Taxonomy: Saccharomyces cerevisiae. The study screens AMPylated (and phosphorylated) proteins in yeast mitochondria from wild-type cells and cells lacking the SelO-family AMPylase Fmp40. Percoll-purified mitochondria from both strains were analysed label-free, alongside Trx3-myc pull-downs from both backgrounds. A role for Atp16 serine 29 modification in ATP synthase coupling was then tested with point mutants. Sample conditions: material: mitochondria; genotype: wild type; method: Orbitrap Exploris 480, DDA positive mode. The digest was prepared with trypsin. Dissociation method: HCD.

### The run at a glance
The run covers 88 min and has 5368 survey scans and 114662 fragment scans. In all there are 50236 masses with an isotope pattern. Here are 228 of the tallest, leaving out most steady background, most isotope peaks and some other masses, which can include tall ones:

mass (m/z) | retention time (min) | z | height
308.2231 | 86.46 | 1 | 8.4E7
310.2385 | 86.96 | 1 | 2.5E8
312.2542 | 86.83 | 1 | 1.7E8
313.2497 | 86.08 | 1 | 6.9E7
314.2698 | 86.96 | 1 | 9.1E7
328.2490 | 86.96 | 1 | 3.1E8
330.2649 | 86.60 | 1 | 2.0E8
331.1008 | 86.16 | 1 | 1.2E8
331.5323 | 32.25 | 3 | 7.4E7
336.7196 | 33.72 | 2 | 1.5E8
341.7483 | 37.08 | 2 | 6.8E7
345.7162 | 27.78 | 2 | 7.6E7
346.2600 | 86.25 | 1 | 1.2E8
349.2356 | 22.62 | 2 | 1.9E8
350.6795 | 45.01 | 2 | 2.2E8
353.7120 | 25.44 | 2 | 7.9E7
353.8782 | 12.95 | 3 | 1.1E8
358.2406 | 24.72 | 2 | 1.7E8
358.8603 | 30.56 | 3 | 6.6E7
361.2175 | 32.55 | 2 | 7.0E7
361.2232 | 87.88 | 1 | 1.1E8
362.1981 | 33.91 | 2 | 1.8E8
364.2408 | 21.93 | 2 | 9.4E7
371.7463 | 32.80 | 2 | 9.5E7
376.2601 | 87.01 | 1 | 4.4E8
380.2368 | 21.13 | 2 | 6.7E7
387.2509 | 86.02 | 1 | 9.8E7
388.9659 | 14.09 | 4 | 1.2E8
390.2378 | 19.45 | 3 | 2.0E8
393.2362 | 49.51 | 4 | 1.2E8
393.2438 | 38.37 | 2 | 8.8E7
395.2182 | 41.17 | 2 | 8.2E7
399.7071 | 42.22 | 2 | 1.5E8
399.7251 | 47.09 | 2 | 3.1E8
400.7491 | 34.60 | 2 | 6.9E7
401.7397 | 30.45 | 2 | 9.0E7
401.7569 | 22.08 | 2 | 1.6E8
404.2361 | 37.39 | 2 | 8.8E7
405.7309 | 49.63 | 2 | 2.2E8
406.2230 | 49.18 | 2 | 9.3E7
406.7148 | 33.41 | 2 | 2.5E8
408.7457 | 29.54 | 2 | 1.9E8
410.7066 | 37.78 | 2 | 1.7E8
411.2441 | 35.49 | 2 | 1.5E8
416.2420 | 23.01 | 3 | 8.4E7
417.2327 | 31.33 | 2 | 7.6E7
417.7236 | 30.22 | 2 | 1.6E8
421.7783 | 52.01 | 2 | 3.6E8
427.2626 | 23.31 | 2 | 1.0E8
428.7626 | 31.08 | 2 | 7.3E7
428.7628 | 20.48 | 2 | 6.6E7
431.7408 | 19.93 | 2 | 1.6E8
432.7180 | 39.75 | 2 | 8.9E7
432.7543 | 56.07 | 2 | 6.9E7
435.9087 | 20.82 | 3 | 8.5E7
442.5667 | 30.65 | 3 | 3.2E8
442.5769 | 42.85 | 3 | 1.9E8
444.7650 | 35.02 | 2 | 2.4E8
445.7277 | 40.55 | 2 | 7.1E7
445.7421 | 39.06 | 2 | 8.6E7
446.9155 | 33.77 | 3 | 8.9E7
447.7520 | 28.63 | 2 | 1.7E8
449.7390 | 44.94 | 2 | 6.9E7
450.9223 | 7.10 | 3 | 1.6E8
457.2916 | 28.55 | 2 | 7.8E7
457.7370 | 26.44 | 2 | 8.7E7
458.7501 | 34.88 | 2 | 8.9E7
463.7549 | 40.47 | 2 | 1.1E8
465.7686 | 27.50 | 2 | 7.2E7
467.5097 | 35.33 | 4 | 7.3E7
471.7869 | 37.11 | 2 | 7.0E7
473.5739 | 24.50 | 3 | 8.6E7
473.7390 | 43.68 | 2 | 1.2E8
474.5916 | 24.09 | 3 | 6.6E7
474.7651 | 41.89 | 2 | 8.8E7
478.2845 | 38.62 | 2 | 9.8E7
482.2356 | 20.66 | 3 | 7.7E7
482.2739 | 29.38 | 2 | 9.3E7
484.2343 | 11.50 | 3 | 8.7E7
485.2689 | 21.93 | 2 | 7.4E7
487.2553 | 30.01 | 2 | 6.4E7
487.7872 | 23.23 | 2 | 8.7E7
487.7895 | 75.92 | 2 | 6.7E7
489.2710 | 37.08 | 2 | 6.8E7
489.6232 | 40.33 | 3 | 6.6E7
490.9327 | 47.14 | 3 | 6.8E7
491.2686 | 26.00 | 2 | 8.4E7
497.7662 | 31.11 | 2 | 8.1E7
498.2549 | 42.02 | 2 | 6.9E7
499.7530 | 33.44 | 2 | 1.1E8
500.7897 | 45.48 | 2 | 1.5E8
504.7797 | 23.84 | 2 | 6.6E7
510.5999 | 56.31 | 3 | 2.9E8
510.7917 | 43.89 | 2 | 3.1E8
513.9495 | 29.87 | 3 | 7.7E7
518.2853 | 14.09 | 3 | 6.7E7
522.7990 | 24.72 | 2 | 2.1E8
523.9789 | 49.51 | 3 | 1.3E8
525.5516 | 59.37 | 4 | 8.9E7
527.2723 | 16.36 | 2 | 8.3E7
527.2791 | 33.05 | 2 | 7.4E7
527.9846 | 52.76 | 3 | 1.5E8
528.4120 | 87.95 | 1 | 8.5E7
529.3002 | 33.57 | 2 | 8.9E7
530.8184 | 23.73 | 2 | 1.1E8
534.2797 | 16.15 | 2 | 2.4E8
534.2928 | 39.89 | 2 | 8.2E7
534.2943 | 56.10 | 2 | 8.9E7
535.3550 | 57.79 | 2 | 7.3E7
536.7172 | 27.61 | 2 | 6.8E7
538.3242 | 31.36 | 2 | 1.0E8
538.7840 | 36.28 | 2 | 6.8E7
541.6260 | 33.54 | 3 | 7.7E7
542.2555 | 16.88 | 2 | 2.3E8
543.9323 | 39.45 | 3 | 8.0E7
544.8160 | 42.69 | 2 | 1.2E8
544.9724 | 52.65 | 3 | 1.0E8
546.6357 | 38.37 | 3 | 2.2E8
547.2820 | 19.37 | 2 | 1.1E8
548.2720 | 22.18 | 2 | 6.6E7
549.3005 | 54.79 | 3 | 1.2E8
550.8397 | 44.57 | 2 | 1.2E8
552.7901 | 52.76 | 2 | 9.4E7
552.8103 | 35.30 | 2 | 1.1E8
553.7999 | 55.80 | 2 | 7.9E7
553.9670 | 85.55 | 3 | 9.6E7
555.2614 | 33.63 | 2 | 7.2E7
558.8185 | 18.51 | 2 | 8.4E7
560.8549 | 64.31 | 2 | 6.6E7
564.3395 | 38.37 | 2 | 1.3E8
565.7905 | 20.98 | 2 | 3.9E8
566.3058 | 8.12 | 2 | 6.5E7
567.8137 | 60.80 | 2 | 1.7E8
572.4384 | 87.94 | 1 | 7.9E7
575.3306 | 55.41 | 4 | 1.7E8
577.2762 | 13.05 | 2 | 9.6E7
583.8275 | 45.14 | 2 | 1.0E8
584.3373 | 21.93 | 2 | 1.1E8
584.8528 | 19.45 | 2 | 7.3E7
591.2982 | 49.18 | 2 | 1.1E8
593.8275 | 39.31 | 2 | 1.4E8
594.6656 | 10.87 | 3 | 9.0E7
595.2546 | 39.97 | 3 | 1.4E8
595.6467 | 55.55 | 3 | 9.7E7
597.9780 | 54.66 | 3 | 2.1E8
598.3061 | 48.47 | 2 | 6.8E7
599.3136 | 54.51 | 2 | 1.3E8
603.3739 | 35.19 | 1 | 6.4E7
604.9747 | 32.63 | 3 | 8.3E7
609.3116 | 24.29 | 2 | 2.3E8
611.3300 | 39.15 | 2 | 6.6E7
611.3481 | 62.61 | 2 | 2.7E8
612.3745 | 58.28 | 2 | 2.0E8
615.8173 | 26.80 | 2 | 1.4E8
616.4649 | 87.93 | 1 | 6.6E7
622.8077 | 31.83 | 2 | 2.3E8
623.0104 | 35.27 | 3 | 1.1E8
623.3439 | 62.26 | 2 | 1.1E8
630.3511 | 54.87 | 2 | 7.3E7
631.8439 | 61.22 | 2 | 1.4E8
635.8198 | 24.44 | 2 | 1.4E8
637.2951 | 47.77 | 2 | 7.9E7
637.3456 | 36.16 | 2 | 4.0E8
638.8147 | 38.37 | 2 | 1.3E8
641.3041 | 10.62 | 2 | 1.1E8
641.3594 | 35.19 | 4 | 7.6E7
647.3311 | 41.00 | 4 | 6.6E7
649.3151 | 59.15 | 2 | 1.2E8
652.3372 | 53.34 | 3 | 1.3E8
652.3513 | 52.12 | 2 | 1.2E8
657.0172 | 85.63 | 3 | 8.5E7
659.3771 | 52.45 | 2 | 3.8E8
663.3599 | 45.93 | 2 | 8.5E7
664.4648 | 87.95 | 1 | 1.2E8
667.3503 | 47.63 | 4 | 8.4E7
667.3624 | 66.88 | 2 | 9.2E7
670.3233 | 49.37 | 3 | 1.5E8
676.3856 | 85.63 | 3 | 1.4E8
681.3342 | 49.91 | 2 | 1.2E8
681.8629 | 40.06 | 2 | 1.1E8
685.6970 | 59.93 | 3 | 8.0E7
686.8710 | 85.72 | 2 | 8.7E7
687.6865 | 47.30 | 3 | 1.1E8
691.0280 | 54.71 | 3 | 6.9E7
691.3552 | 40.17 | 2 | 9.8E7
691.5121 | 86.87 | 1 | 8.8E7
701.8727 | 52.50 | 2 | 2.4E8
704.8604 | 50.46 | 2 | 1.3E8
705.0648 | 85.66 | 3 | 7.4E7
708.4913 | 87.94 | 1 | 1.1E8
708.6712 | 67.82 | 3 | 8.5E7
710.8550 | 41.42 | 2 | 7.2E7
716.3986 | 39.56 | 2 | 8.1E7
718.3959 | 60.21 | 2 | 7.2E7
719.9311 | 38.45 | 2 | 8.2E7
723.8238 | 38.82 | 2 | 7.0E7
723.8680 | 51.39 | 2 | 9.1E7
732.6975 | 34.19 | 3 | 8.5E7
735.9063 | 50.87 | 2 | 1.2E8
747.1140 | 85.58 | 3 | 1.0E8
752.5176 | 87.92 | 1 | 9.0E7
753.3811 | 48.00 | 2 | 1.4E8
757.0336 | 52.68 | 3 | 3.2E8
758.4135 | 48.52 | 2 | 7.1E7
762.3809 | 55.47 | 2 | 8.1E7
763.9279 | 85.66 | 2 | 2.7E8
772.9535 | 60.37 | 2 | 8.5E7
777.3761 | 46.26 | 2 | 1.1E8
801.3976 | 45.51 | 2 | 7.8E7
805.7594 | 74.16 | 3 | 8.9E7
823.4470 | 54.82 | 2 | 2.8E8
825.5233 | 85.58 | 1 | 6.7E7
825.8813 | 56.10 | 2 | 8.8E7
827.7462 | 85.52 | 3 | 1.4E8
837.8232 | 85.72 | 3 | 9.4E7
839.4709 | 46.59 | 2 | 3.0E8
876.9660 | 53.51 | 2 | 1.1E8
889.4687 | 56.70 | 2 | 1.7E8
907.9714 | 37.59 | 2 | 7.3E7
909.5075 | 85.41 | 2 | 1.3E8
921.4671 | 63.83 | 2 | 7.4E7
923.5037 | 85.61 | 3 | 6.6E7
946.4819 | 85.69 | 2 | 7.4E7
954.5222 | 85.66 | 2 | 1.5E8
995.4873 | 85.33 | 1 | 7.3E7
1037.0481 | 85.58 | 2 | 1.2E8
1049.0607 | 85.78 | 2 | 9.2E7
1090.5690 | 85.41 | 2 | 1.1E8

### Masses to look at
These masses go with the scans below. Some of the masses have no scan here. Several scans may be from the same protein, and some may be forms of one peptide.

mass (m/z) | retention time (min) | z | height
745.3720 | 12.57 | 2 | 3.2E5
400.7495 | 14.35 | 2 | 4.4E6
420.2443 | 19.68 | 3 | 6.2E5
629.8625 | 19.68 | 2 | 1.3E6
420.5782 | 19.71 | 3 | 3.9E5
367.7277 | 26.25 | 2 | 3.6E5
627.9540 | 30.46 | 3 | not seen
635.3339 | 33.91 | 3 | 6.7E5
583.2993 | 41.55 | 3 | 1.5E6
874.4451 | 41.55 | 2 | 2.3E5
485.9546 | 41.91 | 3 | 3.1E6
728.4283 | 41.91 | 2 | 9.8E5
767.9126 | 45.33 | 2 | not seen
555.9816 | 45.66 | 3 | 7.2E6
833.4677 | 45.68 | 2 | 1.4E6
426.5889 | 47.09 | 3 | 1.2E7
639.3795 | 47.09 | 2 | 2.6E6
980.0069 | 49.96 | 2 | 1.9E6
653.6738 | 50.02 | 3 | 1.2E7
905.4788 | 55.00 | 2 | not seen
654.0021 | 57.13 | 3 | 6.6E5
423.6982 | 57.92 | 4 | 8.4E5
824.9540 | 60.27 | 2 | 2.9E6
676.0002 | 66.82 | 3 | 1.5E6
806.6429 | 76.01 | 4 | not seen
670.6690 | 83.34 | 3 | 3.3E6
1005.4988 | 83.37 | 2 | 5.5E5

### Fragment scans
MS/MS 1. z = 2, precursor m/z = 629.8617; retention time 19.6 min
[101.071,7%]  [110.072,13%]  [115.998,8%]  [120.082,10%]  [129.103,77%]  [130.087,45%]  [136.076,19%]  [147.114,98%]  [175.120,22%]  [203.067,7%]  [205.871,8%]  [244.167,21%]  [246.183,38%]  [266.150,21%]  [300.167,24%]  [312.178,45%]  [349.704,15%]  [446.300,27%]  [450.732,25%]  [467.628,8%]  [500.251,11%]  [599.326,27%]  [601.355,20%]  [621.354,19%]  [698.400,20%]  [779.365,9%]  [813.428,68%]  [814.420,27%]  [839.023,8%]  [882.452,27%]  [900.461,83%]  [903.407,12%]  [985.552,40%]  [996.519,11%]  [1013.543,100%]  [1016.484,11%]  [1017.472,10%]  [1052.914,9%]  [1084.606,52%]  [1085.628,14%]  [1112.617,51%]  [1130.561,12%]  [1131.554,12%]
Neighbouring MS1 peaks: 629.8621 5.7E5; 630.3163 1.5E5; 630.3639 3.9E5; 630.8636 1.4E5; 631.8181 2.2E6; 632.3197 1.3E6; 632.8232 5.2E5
Plausible peptides: {"RSQQVVDSLVK": "almost certain, 99%"}
Peaks accounted for: 147.11: y1 +K, 246.18: y2 +V, 446.30: y4 +SL, 500.25: b4, 599.33: b5 +V, 300.17: b5++, 698.40: b6 +V, 349.70: b6++, 813.43: b7 +D, 900.46: b8 +S, 450.73: b8++, 1013.54: b9 +L, 1112.62: b10 +V, 129.10: y1-H2O, 130.09: y1-NH3, 1084.61: y10-H2O, 882.45: b8-H2O, 996.52: b9-NH3, 985.55: a9, 621.35: precursor-NH3++, 203.07: DS internal, 101.07: imm. Q

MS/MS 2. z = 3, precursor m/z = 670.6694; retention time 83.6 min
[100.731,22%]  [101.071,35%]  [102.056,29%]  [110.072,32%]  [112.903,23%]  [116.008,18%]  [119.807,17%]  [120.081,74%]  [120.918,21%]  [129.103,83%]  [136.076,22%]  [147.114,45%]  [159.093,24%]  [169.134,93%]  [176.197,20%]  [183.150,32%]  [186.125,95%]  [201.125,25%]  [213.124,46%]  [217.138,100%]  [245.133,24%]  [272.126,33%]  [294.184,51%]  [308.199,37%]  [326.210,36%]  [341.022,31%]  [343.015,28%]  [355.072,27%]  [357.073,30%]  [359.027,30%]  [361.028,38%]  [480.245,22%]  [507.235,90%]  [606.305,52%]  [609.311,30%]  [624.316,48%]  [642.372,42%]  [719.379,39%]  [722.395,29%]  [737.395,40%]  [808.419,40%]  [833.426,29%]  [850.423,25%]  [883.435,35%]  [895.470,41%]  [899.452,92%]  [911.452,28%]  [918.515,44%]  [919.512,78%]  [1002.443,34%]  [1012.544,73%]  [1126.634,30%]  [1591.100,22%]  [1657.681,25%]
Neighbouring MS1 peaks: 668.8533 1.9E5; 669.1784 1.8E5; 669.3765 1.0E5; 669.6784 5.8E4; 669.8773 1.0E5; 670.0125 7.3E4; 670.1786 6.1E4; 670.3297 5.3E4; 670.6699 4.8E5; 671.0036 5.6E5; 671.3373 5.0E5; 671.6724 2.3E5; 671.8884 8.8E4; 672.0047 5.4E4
Plausible peptides: {"IMTFQHDEISAIAQMFK": "highly likely, 90%"}
Peaks accounted for: 147.11: y1 +K, 294.18: y2 +F, 624.32: y5 +AQM, 737.40: y6 +I, 895.47: y8 +SA, 883.44: y15++, 245.13: b2 +IM, 1002.44: b8, 129.10: y1-H2O, 217.14: a2, 101.07: imm. Q, 102.06: imm. E, 110.07: imm. H, 120.08: imm. F

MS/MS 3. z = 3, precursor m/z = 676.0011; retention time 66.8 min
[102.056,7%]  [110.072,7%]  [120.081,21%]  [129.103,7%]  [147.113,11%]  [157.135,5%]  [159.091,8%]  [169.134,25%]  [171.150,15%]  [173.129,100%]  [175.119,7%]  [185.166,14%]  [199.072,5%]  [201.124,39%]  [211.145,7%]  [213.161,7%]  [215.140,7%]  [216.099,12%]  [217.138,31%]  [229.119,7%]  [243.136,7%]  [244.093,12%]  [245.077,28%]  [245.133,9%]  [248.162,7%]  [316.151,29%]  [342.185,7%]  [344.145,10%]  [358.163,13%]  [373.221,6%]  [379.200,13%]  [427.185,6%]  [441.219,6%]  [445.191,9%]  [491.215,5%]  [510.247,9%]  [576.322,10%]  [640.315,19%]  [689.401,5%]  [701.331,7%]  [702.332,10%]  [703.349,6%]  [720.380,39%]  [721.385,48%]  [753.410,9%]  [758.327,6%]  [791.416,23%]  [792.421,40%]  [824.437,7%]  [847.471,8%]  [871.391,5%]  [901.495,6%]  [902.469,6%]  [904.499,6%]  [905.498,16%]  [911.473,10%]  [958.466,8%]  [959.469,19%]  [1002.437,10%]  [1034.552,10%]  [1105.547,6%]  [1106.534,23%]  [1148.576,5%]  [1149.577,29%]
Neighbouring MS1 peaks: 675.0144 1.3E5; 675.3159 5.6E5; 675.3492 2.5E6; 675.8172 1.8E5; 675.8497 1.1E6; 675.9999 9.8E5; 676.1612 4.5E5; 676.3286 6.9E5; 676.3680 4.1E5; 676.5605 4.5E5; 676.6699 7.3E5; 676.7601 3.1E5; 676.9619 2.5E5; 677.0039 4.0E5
Compared with scan 2, the neutral mass is about 16.00 Da heavier. The peaks in common include that scan's b2, b8 and y1. Shifted by that mass: that scan's y5 to 640.32, y8 to 911.47.
Plausible peptides: {"IMTFQHDEISAIAQM(+15.99)FK": "almost certain, 99%"}
Peaks accounted for: 147.11: y1 +K, 441.22: y3 +M(+15.99)F, 640.32: y5 +AQ, 824.44: y7 +AI, 911.47: y8 +S, 703.35: y12++, 245.13: b2 +IM, 1002.44: b8, 129.10: y1-H2O, 689.40: y6-CH4SO, 847.47: y8-CH4SO, 217.14: a2, 102.06: imm. E, 110.07: imm. H, 120.08: imm. F
Probably mixed in: SLDELAPLMMTK/2 at m/z 674.85, with 201.12: b2, 248.16: y2, 316.15: b3, 379.20: y3, 445.19: b4, 510.25: y4, 720.38: y6, 791.42: y7, 904.50: y8, 1148.58: y10

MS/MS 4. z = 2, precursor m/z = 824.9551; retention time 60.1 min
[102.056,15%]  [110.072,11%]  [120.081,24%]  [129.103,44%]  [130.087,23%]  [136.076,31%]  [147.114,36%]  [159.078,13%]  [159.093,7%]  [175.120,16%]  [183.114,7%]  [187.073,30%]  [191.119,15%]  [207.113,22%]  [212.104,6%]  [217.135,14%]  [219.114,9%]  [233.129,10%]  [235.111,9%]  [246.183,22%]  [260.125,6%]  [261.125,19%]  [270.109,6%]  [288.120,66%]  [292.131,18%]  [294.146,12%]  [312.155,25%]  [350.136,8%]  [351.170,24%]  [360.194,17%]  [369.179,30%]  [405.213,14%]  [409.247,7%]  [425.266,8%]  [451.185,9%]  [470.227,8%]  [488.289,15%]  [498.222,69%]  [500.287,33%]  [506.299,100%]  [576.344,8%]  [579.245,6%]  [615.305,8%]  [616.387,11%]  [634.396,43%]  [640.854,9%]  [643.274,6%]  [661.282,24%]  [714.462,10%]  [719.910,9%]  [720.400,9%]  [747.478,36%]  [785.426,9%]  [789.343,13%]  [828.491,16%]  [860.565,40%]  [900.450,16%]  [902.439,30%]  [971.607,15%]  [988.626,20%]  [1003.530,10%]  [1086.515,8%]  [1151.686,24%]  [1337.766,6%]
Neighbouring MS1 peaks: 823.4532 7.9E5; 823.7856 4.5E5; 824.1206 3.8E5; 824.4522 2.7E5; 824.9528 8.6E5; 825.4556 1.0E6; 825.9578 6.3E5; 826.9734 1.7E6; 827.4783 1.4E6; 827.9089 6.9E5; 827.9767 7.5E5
Plausible peptides: {"(-17.03)-QVTGEYQLLKPYVK": "almost certain, 99%"}
Peaks accounted for: 147.11: y1 +K, 246.18: y2 +V, 409.25: y3 +Y, 506.30: y4 +P, 634.40: y5 +K, 747.48: y6 +L, 860.57: y7 +L, 988.63: y8 +Q, 1151.69: y9 +Y, 576.34: y9++, 1337.77: y11 +GE, 719.91: y12++ +T, 312.16: b3 +(-17.03)-QVT, 369.18: b4 +G, 498.22: b5 +E, 661.28: b6 +Y, 789.34: b7 +Q, 902.44: b8 +L, 129.10: y1-H2O, 130.09: y1-NH3, 488.29: y4-H2O, 971.61: y8-NH3, 294.15: b3-H2O, 351.17: b4-H2O, 643.27: b6-H2O, 183.11: a2, 470.23: a5, 159.08: TG internal, 187.07: GE internal, 233.13: PY-CO internal, 261.13: PY internal, 270.11: TGE-H2O internal, 288.12: TGE internal, 292.13: YQ internal, 350.14: GEY internal, 360.19: PYV internal, 405.21: YQL internal, 451.19: TGEY internal, 102.06: imm. E, 136.08: imm. Y

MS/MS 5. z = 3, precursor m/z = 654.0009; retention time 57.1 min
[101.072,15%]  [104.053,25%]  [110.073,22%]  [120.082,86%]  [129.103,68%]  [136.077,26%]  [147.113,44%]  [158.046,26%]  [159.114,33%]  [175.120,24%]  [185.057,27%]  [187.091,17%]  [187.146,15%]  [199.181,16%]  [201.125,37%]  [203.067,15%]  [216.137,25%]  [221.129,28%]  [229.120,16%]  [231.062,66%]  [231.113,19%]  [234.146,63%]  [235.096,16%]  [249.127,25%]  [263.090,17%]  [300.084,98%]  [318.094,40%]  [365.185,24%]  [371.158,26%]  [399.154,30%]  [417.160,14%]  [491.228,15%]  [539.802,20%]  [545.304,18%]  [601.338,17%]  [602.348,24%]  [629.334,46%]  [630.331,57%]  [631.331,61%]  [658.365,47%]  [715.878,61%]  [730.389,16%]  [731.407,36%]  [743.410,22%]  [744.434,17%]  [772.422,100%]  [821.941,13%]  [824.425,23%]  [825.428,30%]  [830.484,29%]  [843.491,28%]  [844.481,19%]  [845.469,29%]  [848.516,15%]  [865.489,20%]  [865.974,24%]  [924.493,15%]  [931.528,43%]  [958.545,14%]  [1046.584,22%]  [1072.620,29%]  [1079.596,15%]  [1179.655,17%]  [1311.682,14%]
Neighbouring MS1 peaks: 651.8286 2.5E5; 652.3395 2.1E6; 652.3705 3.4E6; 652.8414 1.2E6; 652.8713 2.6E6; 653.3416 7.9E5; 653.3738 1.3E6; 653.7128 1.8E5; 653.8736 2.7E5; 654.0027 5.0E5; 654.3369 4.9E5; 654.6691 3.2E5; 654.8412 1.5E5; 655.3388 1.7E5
Plausible peptides: {"N(+0.98)DSVLDNLSRPQLAAMSK": "almost certain, 98%"}
Peaks accounted for: 147.11: y1 +K, 234.15: y2 +S, 365.19: y3 +M, 845.47: y8, 601.34: y11++ +LSR, 658.37: y12++ +N, 715.88: y13++ +D, 772.42: y14++ +L, 821.94: y15++ +V, 231.06: b2 +N(+0.98)D, 318.09: b3 +S, 417.16: b4 +V, 129.10: y1-H2O, 216.14: y2-H2O, 730.39: y7-H2O, 300.08: b3-H2O, 399.15: b4-H2O, 203.07: a2, 101.07: imm. Q, 104.05: imm. M

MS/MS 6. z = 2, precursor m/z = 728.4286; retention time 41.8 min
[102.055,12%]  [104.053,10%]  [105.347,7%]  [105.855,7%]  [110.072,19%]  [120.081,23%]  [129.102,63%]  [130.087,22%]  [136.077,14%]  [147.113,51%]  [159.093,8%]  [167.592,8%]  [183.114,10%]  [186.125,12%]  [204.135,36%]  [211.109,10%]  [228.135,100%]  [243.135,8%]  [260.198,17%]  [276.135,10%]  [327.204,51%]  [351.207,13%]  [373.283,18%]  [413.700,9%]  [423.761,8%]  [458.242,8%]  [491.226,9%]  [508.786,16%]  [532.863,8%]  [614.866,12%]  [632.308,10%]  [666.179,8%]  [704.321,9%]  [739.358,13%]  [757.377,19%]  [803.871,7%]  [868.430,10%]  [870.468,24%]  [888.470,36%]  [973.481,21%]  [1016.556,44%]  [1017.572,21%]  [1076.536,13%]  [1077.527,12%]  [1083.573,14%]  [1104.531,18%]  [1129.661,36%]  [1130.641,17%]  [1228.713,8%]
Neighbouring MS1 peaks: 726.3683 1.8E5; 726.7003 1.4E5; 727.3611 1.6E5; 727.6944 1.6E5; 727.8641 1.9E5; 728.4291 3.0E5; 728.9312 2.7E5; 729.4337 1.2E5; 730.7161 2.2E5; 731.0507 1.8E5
Plausible peptides: {"LNVLKEQEELIK": "almost certain, 99%"}
Peaks accounted for: 147.11: y1 +K, 260.20: y2 +I, 373.28: y3 +L, 888.47: y7, 508.79: y8++ +K, 1228.71: y10 +VL, 614.87: y10++, 228.14: b2 +LN, 327.20: b3 +V, 1083.57: b9, 129.10: y1-H2O, 130.09: y1-NH3, 870.47: y7-H2O, 211.11: b2-NH3, 243.14: EL internal, 102.06: imm. E

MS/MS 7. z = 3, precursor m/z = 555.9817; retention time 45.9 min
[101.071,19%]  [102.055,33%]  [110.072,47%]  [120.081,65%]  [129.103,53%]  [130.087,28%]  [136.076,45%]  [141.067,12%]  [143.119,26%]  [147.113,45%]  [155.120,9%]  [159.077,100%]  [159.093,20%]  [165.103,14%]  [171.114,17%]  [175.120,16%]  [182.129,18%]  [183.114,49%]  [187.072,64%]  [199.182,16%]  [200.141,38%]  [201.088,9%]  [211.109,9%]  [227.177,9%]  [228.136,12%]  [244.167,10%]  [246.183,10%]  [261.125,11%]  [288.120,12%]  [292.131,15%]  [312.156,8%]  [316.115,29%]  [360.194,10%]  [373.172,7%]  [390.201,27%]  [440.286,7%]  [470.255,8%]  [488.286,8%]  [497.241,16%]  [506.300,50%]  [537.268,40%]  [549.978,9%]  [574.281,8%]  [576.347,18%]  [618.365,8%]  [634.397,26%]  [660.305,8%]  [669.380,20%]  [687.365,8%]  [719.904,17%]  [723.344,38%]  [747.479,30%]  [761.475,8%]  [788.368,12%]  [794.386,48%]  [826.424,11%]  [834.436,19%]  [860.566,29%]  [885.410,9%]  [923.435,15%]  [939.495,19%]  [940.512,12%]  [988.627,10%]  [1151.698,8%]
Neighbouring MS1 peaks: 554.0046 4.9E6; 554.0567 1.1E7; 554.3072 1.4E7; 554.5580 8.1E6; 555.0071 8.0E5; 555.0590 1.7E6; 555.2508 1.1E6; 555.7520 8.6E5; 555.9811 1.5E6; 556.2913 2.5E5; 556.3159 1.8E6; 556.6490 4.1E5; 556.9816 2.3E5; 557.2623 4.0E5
Relative to scan 4, this peptide measures about 17.03 Da heavier. The peaks in common include that scan's y4, y5, y6, y7, y8, y9, y9++ and y12++.
Plausible peptides: {"QVTGEYQLLKPYVK": "almost certain, 99%"}
Peaks accounted for: 147.11: y1 +K, 246.18: y2 +V, 506.30: y4 +PY, 634.40: y5 +K, 747.48: y6 +L, 860.57: y7 +L, 988.63: y8 +Q, 1151.70: y9 +Y, 576.35: y9++, 669.38: y11++ +GE, 719.90: y12++ +T, 228.14: b2 +QV, 129.10: y1-H2O, 130.09: y1-NH3, 488.29: y4-H2O, 211.11: b2-NH3, 312.16: b3-NH3, 497.24: b5-H2O, 660.31: b6-H2O, 788.37: b7-H2O, 101.07: a1, 200.14: a2, 549.98: precursor-H2O+++, 288.12: TGE internal, 360.19: PYV internal, 102.06: imm. E, 136.08: imm. Y

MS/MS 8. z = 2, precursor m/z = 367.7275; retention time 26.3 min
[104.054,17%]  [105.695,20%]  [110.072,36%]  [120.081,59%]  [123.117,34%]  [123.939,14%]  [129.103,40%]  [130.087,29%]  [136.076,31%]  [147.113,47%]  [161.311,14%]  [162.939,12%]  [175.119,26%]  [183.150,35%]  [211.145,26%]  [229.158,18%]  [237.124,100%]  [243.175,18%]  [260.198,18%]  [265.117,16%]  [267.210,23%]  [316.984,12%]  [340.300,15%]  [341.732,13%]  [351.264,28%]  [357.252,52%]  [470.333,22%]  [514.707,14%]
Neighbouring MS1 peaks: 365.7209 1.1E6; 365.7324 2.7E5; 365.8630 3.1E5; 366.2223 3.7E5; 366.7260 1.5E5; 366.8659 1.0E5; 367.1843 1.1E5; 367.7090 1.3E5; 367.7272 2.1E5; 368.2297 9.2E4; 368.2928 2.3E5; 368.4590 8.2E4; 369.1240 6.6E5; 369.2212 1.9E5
Plausible peptides: unassigned

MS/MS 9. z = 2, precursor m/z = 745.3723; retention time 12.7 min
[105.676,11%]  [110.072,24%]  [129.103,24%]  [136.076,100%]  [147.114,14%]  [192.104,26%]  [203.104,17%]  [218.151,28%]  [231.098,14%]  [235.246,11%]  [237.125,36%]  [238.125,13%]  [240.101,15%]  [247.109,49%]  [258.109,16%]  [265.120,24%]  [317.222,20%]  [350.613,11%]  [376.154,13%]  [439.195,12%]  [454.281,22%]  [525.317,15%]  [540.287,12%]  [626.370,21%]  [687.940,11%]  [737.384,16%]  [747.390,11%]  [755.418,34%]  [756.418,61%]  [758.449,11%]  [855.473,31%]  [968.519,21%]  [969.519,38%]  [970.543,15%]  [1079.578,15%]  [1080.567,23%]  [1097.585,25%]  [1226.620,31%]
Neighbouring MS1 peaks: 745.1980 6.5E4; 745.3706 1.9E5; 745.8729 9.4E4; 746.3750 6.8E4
Plausible peptides: {"YTEQNVETAHVAK": "almost certain, 99%"}
Peaks accounted for: 147.11: y1 +K, 218.15: y2 +A, 317.22: y3 +V, 454.28: y4 +H, 525.32: y5 +A, 626.37: y6 +T, 755.42: y7 +E, 968.52: y9 +NV, 265.12: b2 +YT, 129.10: y1-H2O, 540.29: y10-NH3++, 247.11: b2-H2O, 376.15: b3-H2O, 237.13: a2, 203.10: TE-CO internal, 231.10: TE internal, 240.10: EQ-H2O internal, 258.11: EQ internal, 439.20: ETAH internal, 110.07: imm. H, 136.08: imm. Y

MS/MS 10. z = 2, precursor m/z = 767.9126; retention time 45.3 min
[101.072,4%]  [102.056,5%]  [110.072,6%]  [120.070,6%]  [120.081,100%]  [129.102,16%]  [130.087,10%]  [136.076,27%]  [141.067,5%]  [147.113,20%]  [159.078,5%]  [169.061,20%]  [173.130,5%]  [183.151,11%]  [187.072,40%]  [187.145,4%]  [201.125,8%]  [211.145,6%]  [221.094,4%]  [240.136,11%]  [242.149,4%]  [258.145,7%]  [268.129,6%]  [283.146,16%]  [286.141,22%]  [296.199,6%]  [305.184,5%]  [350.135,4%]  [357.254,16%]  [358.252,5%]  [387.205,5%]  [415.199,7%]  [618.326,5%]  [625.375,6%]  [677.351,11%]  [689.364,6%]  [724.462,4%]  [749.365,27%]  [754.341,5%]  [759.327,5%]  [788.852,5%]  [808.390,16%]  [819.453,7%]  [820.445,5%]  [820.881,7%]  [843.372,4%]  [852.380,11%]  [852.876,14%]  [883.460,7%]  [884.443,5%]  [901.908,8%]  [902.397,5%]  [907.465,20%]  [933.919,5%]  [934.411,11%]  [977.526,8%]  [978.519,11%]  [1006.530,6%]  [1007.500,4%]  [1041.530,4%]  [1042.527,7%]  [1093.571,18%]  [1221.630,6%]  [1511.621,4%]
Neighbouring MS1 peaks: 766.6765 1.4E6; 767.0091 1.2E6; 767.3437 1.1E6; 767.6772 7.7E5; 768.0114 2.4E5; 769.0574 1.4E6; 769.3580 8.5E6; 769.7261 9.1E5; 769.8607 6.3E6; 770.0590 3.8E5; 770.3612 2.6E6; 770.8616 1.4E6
Plausible peptides: {"LSLQSVVMGSEEKK": "almost certain, 99%"}
Peaks accounted for: 147.11: y1 +K, 677.35: y6, 808.39: y7 +M, 907.47: y8 +V, 1006.53: y9 +V, 1093.57: y10 +S, 1221.63: y11 +Q, 201.13: b2 +LS, 129.10: y1-H2O, 130.09: y1-NH3, 296.20: b3-H2O, 173.13: a2, 101.07: imm. Q, 102.06: imm. E

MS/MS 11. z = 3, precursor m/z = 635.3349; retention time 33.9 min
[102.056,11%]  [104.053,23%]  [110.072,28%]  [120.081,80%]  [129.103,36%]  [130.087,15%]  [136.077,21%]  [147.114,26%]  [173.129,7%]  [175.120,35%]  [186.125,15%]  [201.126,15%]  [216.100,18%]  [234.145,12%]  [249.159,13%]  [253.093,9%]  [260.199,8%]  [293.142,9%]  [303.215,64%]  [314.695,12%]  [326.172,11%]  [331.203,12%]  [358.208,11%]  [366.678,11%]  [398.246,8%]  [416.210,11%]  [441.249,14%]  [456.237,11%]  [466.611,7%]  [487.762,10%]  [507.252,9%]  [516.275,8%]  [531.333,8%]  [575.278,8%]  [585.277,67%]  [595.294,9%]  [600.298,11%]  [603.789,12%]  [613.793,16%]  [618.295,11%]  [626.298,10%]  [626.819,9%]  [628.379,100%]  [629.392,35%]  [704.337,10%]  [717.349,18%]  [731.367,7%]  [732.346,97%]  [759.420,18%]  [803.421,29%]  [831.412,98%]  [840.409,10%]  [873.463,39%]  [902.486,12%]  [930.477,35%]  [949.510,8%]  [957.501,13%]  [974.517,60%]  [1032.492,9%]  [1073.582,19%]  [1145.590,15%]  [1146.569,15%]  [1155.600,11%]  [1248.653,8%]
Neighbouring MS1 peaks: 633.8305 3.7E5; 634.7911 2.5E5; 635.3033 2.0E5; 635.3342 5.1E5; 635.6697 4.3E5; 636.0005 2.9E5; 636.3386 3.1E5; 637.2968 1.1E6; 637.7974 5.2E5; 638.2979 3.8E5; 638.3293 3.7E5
Plausible peptides: {"RANNEFVVTNMPLDKR": "almost certain, 99%"}
Peaks accounted for: 175.12: y1 +R, 303.22: y2 +K, 531.33: y4 +LD, 628.38: y5 +P, 314.70: y5++, 759.42: y6 +M, 873.46: y7 +N, 974.52: y8 +T, 487.76: y8++, 1073.58: y9 +V, 456.24: b4, 585.28: b5 +E, 293.14: b5++, 732.35: b6 +F, 366.68: b6++, 831.41: b7 +V, 416.21: b7++, 930.48: b8 +V, 516.28: b9++ +T, 1145.59: b10 +N, 957.50: y8-NH3, 803.42: a7, 902.49: a8, 173.13: VT-CO internal, 201.13: VT internal, 216.10: TN internal, 326.17: PLD internal, 102.06: imm. E, 104.05: imm. M, 120.08: imm. F

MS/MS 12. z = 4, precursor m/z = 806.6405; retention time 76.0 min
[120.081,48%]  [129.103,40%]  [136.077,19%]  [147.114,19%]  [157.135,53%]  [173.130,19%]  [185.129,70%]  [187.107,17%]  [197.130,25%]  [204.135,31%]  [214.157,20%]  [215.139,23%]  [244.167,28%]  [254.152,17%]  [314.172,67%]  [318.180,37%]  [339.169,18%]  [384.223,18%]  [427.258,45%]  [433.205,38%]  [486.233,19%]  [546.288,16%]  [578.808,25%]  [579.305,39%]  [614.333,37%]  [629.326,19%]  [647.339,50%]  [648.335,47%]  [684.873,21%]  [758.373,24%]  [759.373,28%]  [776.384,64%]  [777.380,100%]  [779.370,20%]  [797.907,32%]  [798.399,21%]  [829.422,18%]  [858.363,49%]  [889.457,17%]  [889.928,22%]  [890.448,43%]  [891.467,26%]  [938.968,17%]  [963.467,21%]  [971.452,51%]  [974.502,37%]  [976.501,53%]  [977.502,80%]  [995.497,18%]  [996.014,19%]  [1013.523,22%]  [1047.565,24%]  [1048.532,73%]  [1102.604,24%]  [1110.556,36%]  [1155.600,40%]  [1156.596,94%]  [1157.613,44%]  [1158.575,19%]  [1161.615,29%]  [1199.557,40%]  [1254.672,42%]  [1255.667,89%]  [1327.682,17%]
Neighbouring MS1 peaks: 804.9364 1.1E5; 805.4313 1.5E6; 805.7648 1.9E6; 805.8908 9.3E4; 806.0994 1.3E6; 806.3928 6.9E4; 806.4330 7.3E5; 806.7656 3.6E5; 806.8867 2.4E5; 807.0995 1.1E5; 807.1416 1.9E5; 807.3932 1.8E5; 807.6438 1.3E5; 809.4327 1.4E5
Plausible peptides: {"GDARVEDDLLDVFNSSMEQKPVNFN(+0.98)GTPK": "more likely than not, 75%", "GDARVEDDLLDVFNSSMEQKPVN(+0.98)FNGTPK": "less likely, 15%", "something unlisted": "less likely, 10%"}
The peaks do not settle the modification site.
Peaks accounted for (top candidate): 147.11: y1 +K, 244.17: y2 +P, 974.50: y9, 1102.60: y10 +K, 889.93: y16++, 963.47: y17++ +F, 858.36: b8, 971.45: b9 +L, 486.23: b9++, 1199.56: b11 +LD, 129.10: y1-H2O, 384.22: y4-H2O, 120.08: imm. F

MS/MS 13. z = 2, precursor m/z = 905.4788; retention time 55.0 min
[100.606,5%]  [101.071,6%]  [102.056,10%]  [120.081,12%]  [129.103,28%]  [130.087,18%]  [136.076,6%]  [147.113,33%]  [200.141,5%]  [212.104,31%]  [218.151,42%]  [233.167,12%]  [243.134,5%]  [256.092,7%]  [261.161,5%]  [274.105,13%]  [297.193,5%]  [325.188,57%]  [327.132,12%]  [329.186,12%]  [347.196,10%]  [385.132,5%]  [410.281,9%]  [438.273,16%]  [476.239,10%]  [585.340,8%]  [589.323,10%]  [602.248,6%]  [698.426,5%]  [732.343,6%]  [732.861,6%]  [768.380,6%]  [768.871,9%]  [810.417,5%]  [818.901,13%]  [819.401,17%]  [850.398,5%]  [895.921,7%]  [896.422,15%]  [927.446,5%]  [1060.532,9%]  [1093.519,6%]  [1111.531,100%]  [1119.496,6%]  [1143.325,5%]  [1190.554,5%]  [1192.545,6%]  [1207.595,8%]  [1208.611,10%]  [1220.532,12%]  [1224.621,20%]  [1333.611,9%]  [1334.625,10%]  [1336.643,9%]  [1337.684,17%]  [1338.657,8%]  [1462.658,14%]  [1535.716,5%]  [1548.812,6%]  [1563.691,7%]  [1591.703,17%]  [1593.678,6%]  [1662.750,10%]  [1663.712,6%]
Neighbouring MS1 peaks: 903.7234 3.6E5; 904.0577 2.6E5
Plausible peptides: {"LFPNLLPSTYESGKDK selected as M+1": "highly likely, 90%"}
Peaks accounted for: 147.11: y1 +K, 927.45: y8, 1111.53: y10 +PS, 1224.62: y11 +L, 1337.68: y12 +L, 1548.81: y14 +PN, 261.16: b2 +LF, 585.34: b5 +PNL, 698.43: b6 +L, 129.10: y1-H2O, 130.09: y1-NH3, 1093.52: y10-H2O, 1207.60: y11-NH3, 233.17: a2, 256.09: ESG-H2O internal, 274.11: ESG internal, 325.19: PNL internal, 438.27: PNLL internal, 102.06: imm. E, 120.08: imm. F, 136.08: imm. Y

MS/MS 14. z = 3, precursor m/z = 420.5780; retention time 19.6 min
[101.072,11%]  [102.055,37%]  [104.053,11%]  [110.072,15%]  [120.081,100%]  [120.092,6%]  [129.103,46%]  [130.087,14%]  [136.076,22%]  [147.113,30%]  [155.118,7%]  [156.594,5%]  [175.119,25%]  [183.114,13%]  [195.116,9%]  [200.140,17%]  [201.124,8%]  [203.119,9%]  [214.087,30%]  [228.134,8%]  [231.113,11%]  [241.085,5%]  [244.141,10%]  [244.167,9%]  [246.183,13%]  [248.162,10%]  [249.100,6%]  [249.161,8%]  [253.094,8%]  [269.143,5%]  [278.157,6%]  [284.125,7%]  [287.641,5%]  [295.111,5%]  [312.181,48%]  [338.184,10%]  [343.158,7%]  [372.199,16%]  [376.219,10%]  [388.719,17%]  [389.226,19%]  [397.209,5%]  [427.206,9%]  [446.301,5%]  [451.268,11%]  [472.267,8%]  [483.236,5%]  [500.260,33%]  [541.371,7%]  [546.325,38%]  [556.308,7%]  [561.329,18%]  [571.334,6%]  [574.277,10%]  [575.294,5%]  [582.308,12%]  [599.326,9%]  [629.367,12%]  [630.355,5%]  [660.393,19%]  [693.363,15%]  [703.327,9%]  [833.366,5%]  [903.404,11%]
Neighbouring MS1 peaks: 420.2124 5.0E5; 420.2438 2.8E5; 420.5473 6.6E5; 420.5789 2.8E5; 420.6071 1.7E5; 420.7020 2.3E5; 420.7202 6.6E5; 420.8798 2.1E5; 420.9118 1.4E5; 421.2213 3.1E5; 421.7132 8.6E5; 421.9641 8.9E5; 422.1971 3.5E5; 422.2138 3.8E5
Plausible peptides: {"RSQQVVDSLVK selected as M+1": "almost certain, 99%"}
Peaks accounted for: 147.11: y1 +K, 246.18: y2 +V, 446.30: y4 +SL, 561.33: y5 +D, 660.39: y6 +V, 244.14: b2 +RS, 372.20: b3 +Q, 500.26: b4 +Q, 599.33: b5 +V, 129.10: y1-H2O, 130.09: y1-NH3, 483.24: b4-NH3, 582.31: b5-NH3, 472.27: a4, 571.33: a5, 101.07: imm. Q

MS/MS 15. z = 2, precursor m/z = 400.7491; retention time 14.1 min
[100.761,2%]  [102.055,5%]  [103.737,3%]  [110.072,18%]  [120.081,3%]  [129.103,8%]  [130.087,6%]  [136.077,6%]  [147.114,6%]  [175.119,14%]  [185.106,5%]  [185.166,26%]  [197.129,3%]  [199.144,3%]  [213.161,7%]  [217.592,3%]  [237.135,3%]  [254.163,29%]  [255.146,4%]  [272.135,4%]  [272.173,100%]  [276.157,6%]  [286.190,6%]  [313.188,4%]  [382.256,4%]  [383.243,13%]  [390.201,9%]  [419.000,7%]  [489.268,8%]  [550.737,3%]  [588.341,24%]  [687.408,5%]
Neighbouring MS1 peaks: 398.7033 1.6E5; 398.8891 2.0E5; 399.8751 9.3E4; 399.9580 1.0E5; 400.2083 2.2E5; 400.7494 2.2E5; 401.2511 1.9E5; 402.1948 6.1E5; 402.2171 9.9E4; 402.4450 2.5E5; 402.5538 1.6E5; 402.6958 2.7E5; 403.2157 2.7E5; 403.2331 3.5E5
Plausible peptides: {"LVVVNEK": "almost certain, 99%"}
Peaks accounted for: 147.11: y1 +K, 276.16: y2 +E, 390.20: y3 +N, 489.27: y4 +V, 588.34: y5 +V, 687.41: y6 +V, 213.16: b2 +LV, 129.10: y1-H2O, 130.09: y1-NH3, 185.17: a2, 313.19: VVN internal, 102.06: imm. E

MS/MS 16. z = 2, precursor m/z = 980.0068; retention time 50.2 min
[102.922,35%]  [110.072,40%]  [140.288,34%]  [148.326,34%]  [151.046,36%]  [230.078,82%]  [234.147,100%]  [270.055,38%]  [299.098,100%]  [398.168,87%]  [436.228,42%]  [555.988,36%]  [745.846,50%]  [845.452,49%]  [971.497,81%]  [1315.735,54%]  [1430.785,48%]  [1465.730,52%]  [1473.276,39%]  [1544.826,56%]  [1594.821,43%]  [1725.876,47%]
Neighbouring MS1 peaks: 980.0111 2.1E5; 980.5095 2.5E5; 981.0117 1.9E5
Relative to scan 5, the neutral mass is about 0.98 Da lighter. The peaks in common include that scan's y2 and y8. Shifted by that mass: that scan's b2 to 230.08.
Plausible peptides: {"NDSVLDNLSRPQLAAMSK": "highly likely, 90%"}
Peaks accounted for: 234.15: y2 +SK, 436.23: y4 +AM, 845.45: y8, 1315.74: y12, 230.08: b2 +ND, 1594.82: b15, 1725.88: b16 +M, 299.10: b3-H2O, 398.17: b4-H2O, 971.50: precursor-NH3++

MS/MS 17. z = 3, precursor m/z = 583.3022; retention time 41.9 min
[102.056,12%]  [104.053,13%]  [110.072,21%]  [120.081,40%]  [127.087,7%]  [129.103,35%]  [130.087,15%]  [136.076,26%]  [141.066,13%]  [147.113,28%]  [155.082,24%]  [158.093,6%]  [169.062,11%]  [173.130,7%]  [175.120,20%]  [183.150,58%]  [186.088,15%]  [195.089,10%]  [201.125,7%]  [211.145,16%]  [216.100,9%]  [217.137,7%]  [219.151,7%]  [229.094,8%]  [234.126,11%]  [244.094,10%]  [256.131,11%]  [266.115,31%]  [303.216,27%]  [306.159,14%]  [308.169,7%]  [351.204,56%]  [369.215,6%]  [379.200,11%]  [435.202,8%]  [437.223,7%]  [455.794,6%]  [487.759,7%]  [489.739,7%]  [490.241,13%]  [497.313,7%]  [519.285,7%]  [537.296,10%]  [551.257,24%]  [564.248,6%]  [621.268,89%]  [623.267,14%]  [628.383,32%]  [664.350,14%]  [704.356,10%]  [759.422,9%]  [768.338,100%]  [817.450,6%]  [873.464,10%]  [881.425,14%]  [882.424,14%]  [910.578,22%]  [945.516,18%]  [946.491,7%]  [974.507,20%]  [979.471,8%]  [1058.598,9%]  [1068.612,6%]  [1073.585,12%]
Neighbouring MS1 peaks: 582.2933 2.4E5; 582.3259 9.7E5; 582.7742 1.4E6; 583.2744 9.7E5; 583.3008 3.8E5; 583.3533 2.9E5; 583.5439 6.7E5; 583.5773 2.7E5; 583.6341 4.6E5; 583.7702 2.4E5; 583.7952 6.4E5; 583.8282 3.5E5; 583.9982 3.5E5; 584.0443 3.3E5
Against scan 11, this peptide measures about 156.10 Da lighter. Recurring here: scan 11's y1, y2, y5, y6, y7, y8, y8++ and y9.
Plausible peptides: {"ANNEFVVTNMPLDKR": "almost certain, 99%"}
Peaks accounted for: 175.12: y1 +R, 303.22: y2 +K, 628.38: y5 +PLD, 759.42: y6 +M, 873.46: y7 +N, 974.51: y8 +T, 487.76: y8++, 1073.59: y9 +V, 537.30: y9++, 186.09: b2 +AN, 169.06: b2-NH3, 158.09: a2, 102.06: imm. E, 104.05: imm. M, 120.08: imm. F

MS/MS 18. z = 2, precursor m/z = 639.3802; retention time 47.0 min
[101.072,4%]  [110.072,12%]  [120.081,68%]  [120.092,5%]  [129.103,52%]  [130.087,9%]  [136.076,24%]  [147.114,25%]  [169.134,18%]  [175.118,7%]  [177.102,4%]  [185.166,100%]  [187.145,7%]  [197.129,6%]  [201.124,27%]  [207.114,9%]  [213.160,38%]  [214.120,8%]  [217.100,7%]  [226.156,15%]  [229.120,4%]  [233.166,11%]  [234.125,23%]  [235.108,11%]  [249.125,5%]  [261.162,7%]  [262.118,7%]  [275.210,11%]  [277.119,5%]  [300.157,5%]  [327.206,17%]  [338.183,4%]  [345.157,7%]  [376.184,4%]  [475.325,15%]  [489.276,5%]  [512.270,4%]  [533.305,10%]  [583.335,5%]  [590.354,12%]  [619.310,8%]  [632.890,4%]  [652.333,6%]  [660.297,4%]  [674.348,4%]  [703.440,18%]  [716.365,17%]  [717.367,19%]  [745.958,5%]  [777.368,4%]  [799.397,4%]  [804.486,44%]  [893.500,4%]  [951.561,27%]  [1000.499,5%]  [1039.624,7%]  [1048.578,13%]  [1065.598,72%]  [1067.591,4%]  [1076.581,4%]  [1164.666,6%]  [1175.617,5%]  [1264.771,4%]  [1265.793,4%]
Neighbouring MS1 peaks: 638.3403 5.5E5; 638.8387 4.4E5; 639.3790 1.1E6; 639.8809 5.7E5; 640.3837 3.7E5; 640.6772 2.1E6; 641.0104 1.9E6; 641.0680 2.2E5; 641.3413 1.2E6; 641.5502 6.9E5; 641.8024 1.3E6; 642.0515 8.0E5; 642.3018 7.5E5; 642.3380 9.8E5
Plausible peptides: {"LVNFTLDSLKK": "almost certain, 99%"}
Peaks accounted for: 147.11: y1 +K, 275.21: y2 +K, 475.33: y4 +SL, 590.35: y5 +D, 703.44: y6 +L, 804.49: y7 +T, 951.56: y8 +F, 1065.60: y9 +N, 533.31: y9++, 1164.67: y10 +V, 213.16: b2 +LV, 327.21: b3 +N, 129.10: y1-H2O, 130.09: y1-NH3, 1048.58: y9-NH3, 185.17: a2, 201.12: SL internal, 214.12: VN internal, 229.12: LD internal, 234.13: NF-CO internal, 249.13: FT internal, 262.12: NF internal, 120.08: imm. F

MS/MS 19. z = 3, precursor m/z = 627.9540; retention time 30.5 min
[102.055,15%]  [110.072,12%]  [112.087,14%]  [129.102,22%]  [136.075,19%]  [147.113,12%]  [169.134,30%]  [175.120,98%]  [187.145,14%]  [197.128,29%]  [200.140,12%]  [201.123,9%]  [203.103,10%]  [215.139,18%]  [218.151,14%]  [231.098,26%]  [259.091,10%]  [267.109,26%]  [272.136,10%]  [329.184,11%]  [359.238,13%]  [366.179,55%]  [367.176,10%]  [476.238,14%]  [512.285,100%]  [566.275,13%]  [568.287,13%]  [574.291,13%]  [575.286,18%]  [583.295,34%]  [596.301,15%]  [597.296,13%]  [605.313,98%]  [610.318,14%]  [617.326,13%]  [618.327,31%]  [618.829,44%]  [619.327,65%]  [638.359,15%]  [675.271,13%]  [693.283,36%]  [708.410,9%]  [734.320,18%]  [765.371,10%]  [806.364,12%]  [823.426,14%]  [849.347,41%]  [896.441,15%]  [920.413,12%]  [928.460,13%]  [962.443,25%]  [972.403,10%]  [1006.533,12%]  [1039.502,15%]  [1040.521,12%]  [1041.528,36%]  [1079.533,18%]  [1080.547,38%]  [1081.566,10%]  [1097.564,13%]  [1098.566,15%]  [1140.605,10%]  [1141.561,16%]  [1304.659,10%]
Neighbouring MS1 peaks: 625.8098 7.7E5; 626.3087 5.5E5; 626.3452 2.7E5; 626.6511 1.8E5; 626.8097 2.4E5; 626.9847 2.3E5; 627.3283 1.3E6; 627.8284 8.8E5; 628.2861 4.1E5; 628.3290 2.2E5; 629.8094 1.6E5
Plausible peptides: {"EHVPDDINLDEEEEAK": "almost certain, 99%"}
Peaks accounted for: 147.11: y1 +K, 218.15: y2 +A, 476.24: y4 +EE, 734.32: y6 +EE, 849.35: y7 +D, 962.44: y8 +L, 267.11: b2 +EH, 366.18: b3 +V, 693.28: b6 +PDD, 806.36: b7 +I, 920.41: b8 +N, 129.10: y1-H2O, 200.14: y2-H2O, 201.12: y2-NH3, 329.18: y3-H2O, 675.27: b6-H2O, 102.06: a1, 110.07: imm. H

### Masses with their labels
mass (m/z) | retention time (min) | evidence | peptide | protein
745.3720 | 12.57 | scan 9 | YTEQNVETAHVAK | ATP14
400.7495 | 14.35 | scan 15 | LVVVNEK | MDM38
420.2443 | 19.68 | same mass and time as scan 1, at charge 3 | RSQQVVDSLVK | YBL059W
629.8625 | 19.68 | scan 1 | RSQQVVDSLVK | YBL059W
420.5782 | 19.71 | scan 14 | RSQQVVDSLVK selected as M+1 | YBL059W
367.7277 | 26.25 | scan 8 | no label | -
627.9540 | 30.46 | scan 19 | EHVPDDINLDEEEEAK | MDM38
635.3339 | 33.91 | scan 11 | RANNEFVVTNMPLDKR | YBL059W
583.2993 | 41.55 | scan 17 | ANNEFVVTNMPLDKR | YBL059W
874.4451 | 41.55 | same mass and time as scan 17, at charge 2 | ANNEFVVTNMPLDKR | YBL059W
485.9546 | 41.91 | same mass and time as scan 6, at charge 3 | LNVLKEQEELIK | MDM38
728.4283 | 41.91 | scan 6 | LNVLKEQEELIK | MDM38
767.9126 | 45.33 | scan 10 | LSLQSVVMGSEEKK | RSM28
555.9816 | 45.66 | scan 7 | QVTGEYQLLKPYVK | RSM28
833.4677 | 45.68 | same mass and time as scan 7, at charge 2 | QVTGEYQLLKPYVK | RSM28
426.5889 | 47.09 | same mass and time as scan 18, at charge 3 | LVNFTLDSLKK | RSM28
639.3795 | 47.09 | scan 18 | LVNFTLDSLKK | RSM28
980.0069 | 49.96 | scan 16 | NDSVLDNLSRPQLAAMSK | MDM38
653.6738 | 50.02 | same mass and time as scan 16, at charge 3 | NDSVLDNLSRPQLAAMSK | MDM38
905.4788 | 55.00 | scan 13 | LFPNLLPSTYESGKDK selected as M+1 | MDM38
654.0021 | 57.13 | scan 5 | N(+0.98)DSVLDNLSRPQLAAMSK | MDM38
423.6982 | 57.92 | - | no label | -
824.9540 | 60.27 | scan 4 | (-17.03)-QVTGEYQLLKPYVK | RSM28
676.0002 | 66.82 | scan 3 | IMTFQHDEISAIAQM(+15.99)FK | MDM38
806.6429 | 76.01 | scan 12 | GDARVEDDLLDVFNSSMEQKPVNFN(+0.98)GTPK (site uncertain) | RSM28
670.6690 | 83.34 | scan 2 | IMTFQHDEISAIAQMFK | MDM38
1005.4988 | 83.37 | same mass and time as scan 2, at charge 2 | IMTFQHDEISAIAQMFK | MDM38

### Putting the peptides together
- Scans 1, 11, 14 and 17: 3 peptides of Uncharacterized protein YBL059W (YBL059W, P34224). These scans cover residues 160-185 of its 193 residues.
- Scans 2, 3, 5, 6, 13, 15, 16 and 19: 6 peptides of Mitochondrial distribution and morphology protein 38 (MDM38, Q08179). These scans cover residues 161-176, 233-267, 469-475, 515-526 and 539-554 of its 573 residues.
- Scans 4, 7, 10, 12 and 18: 4 peptides of Small ribosomal subunit protein mS46 (RSM28, Q03430). These scans cover residues 135-163, 225-235, 293-306 and 331-344 of its 361 residues.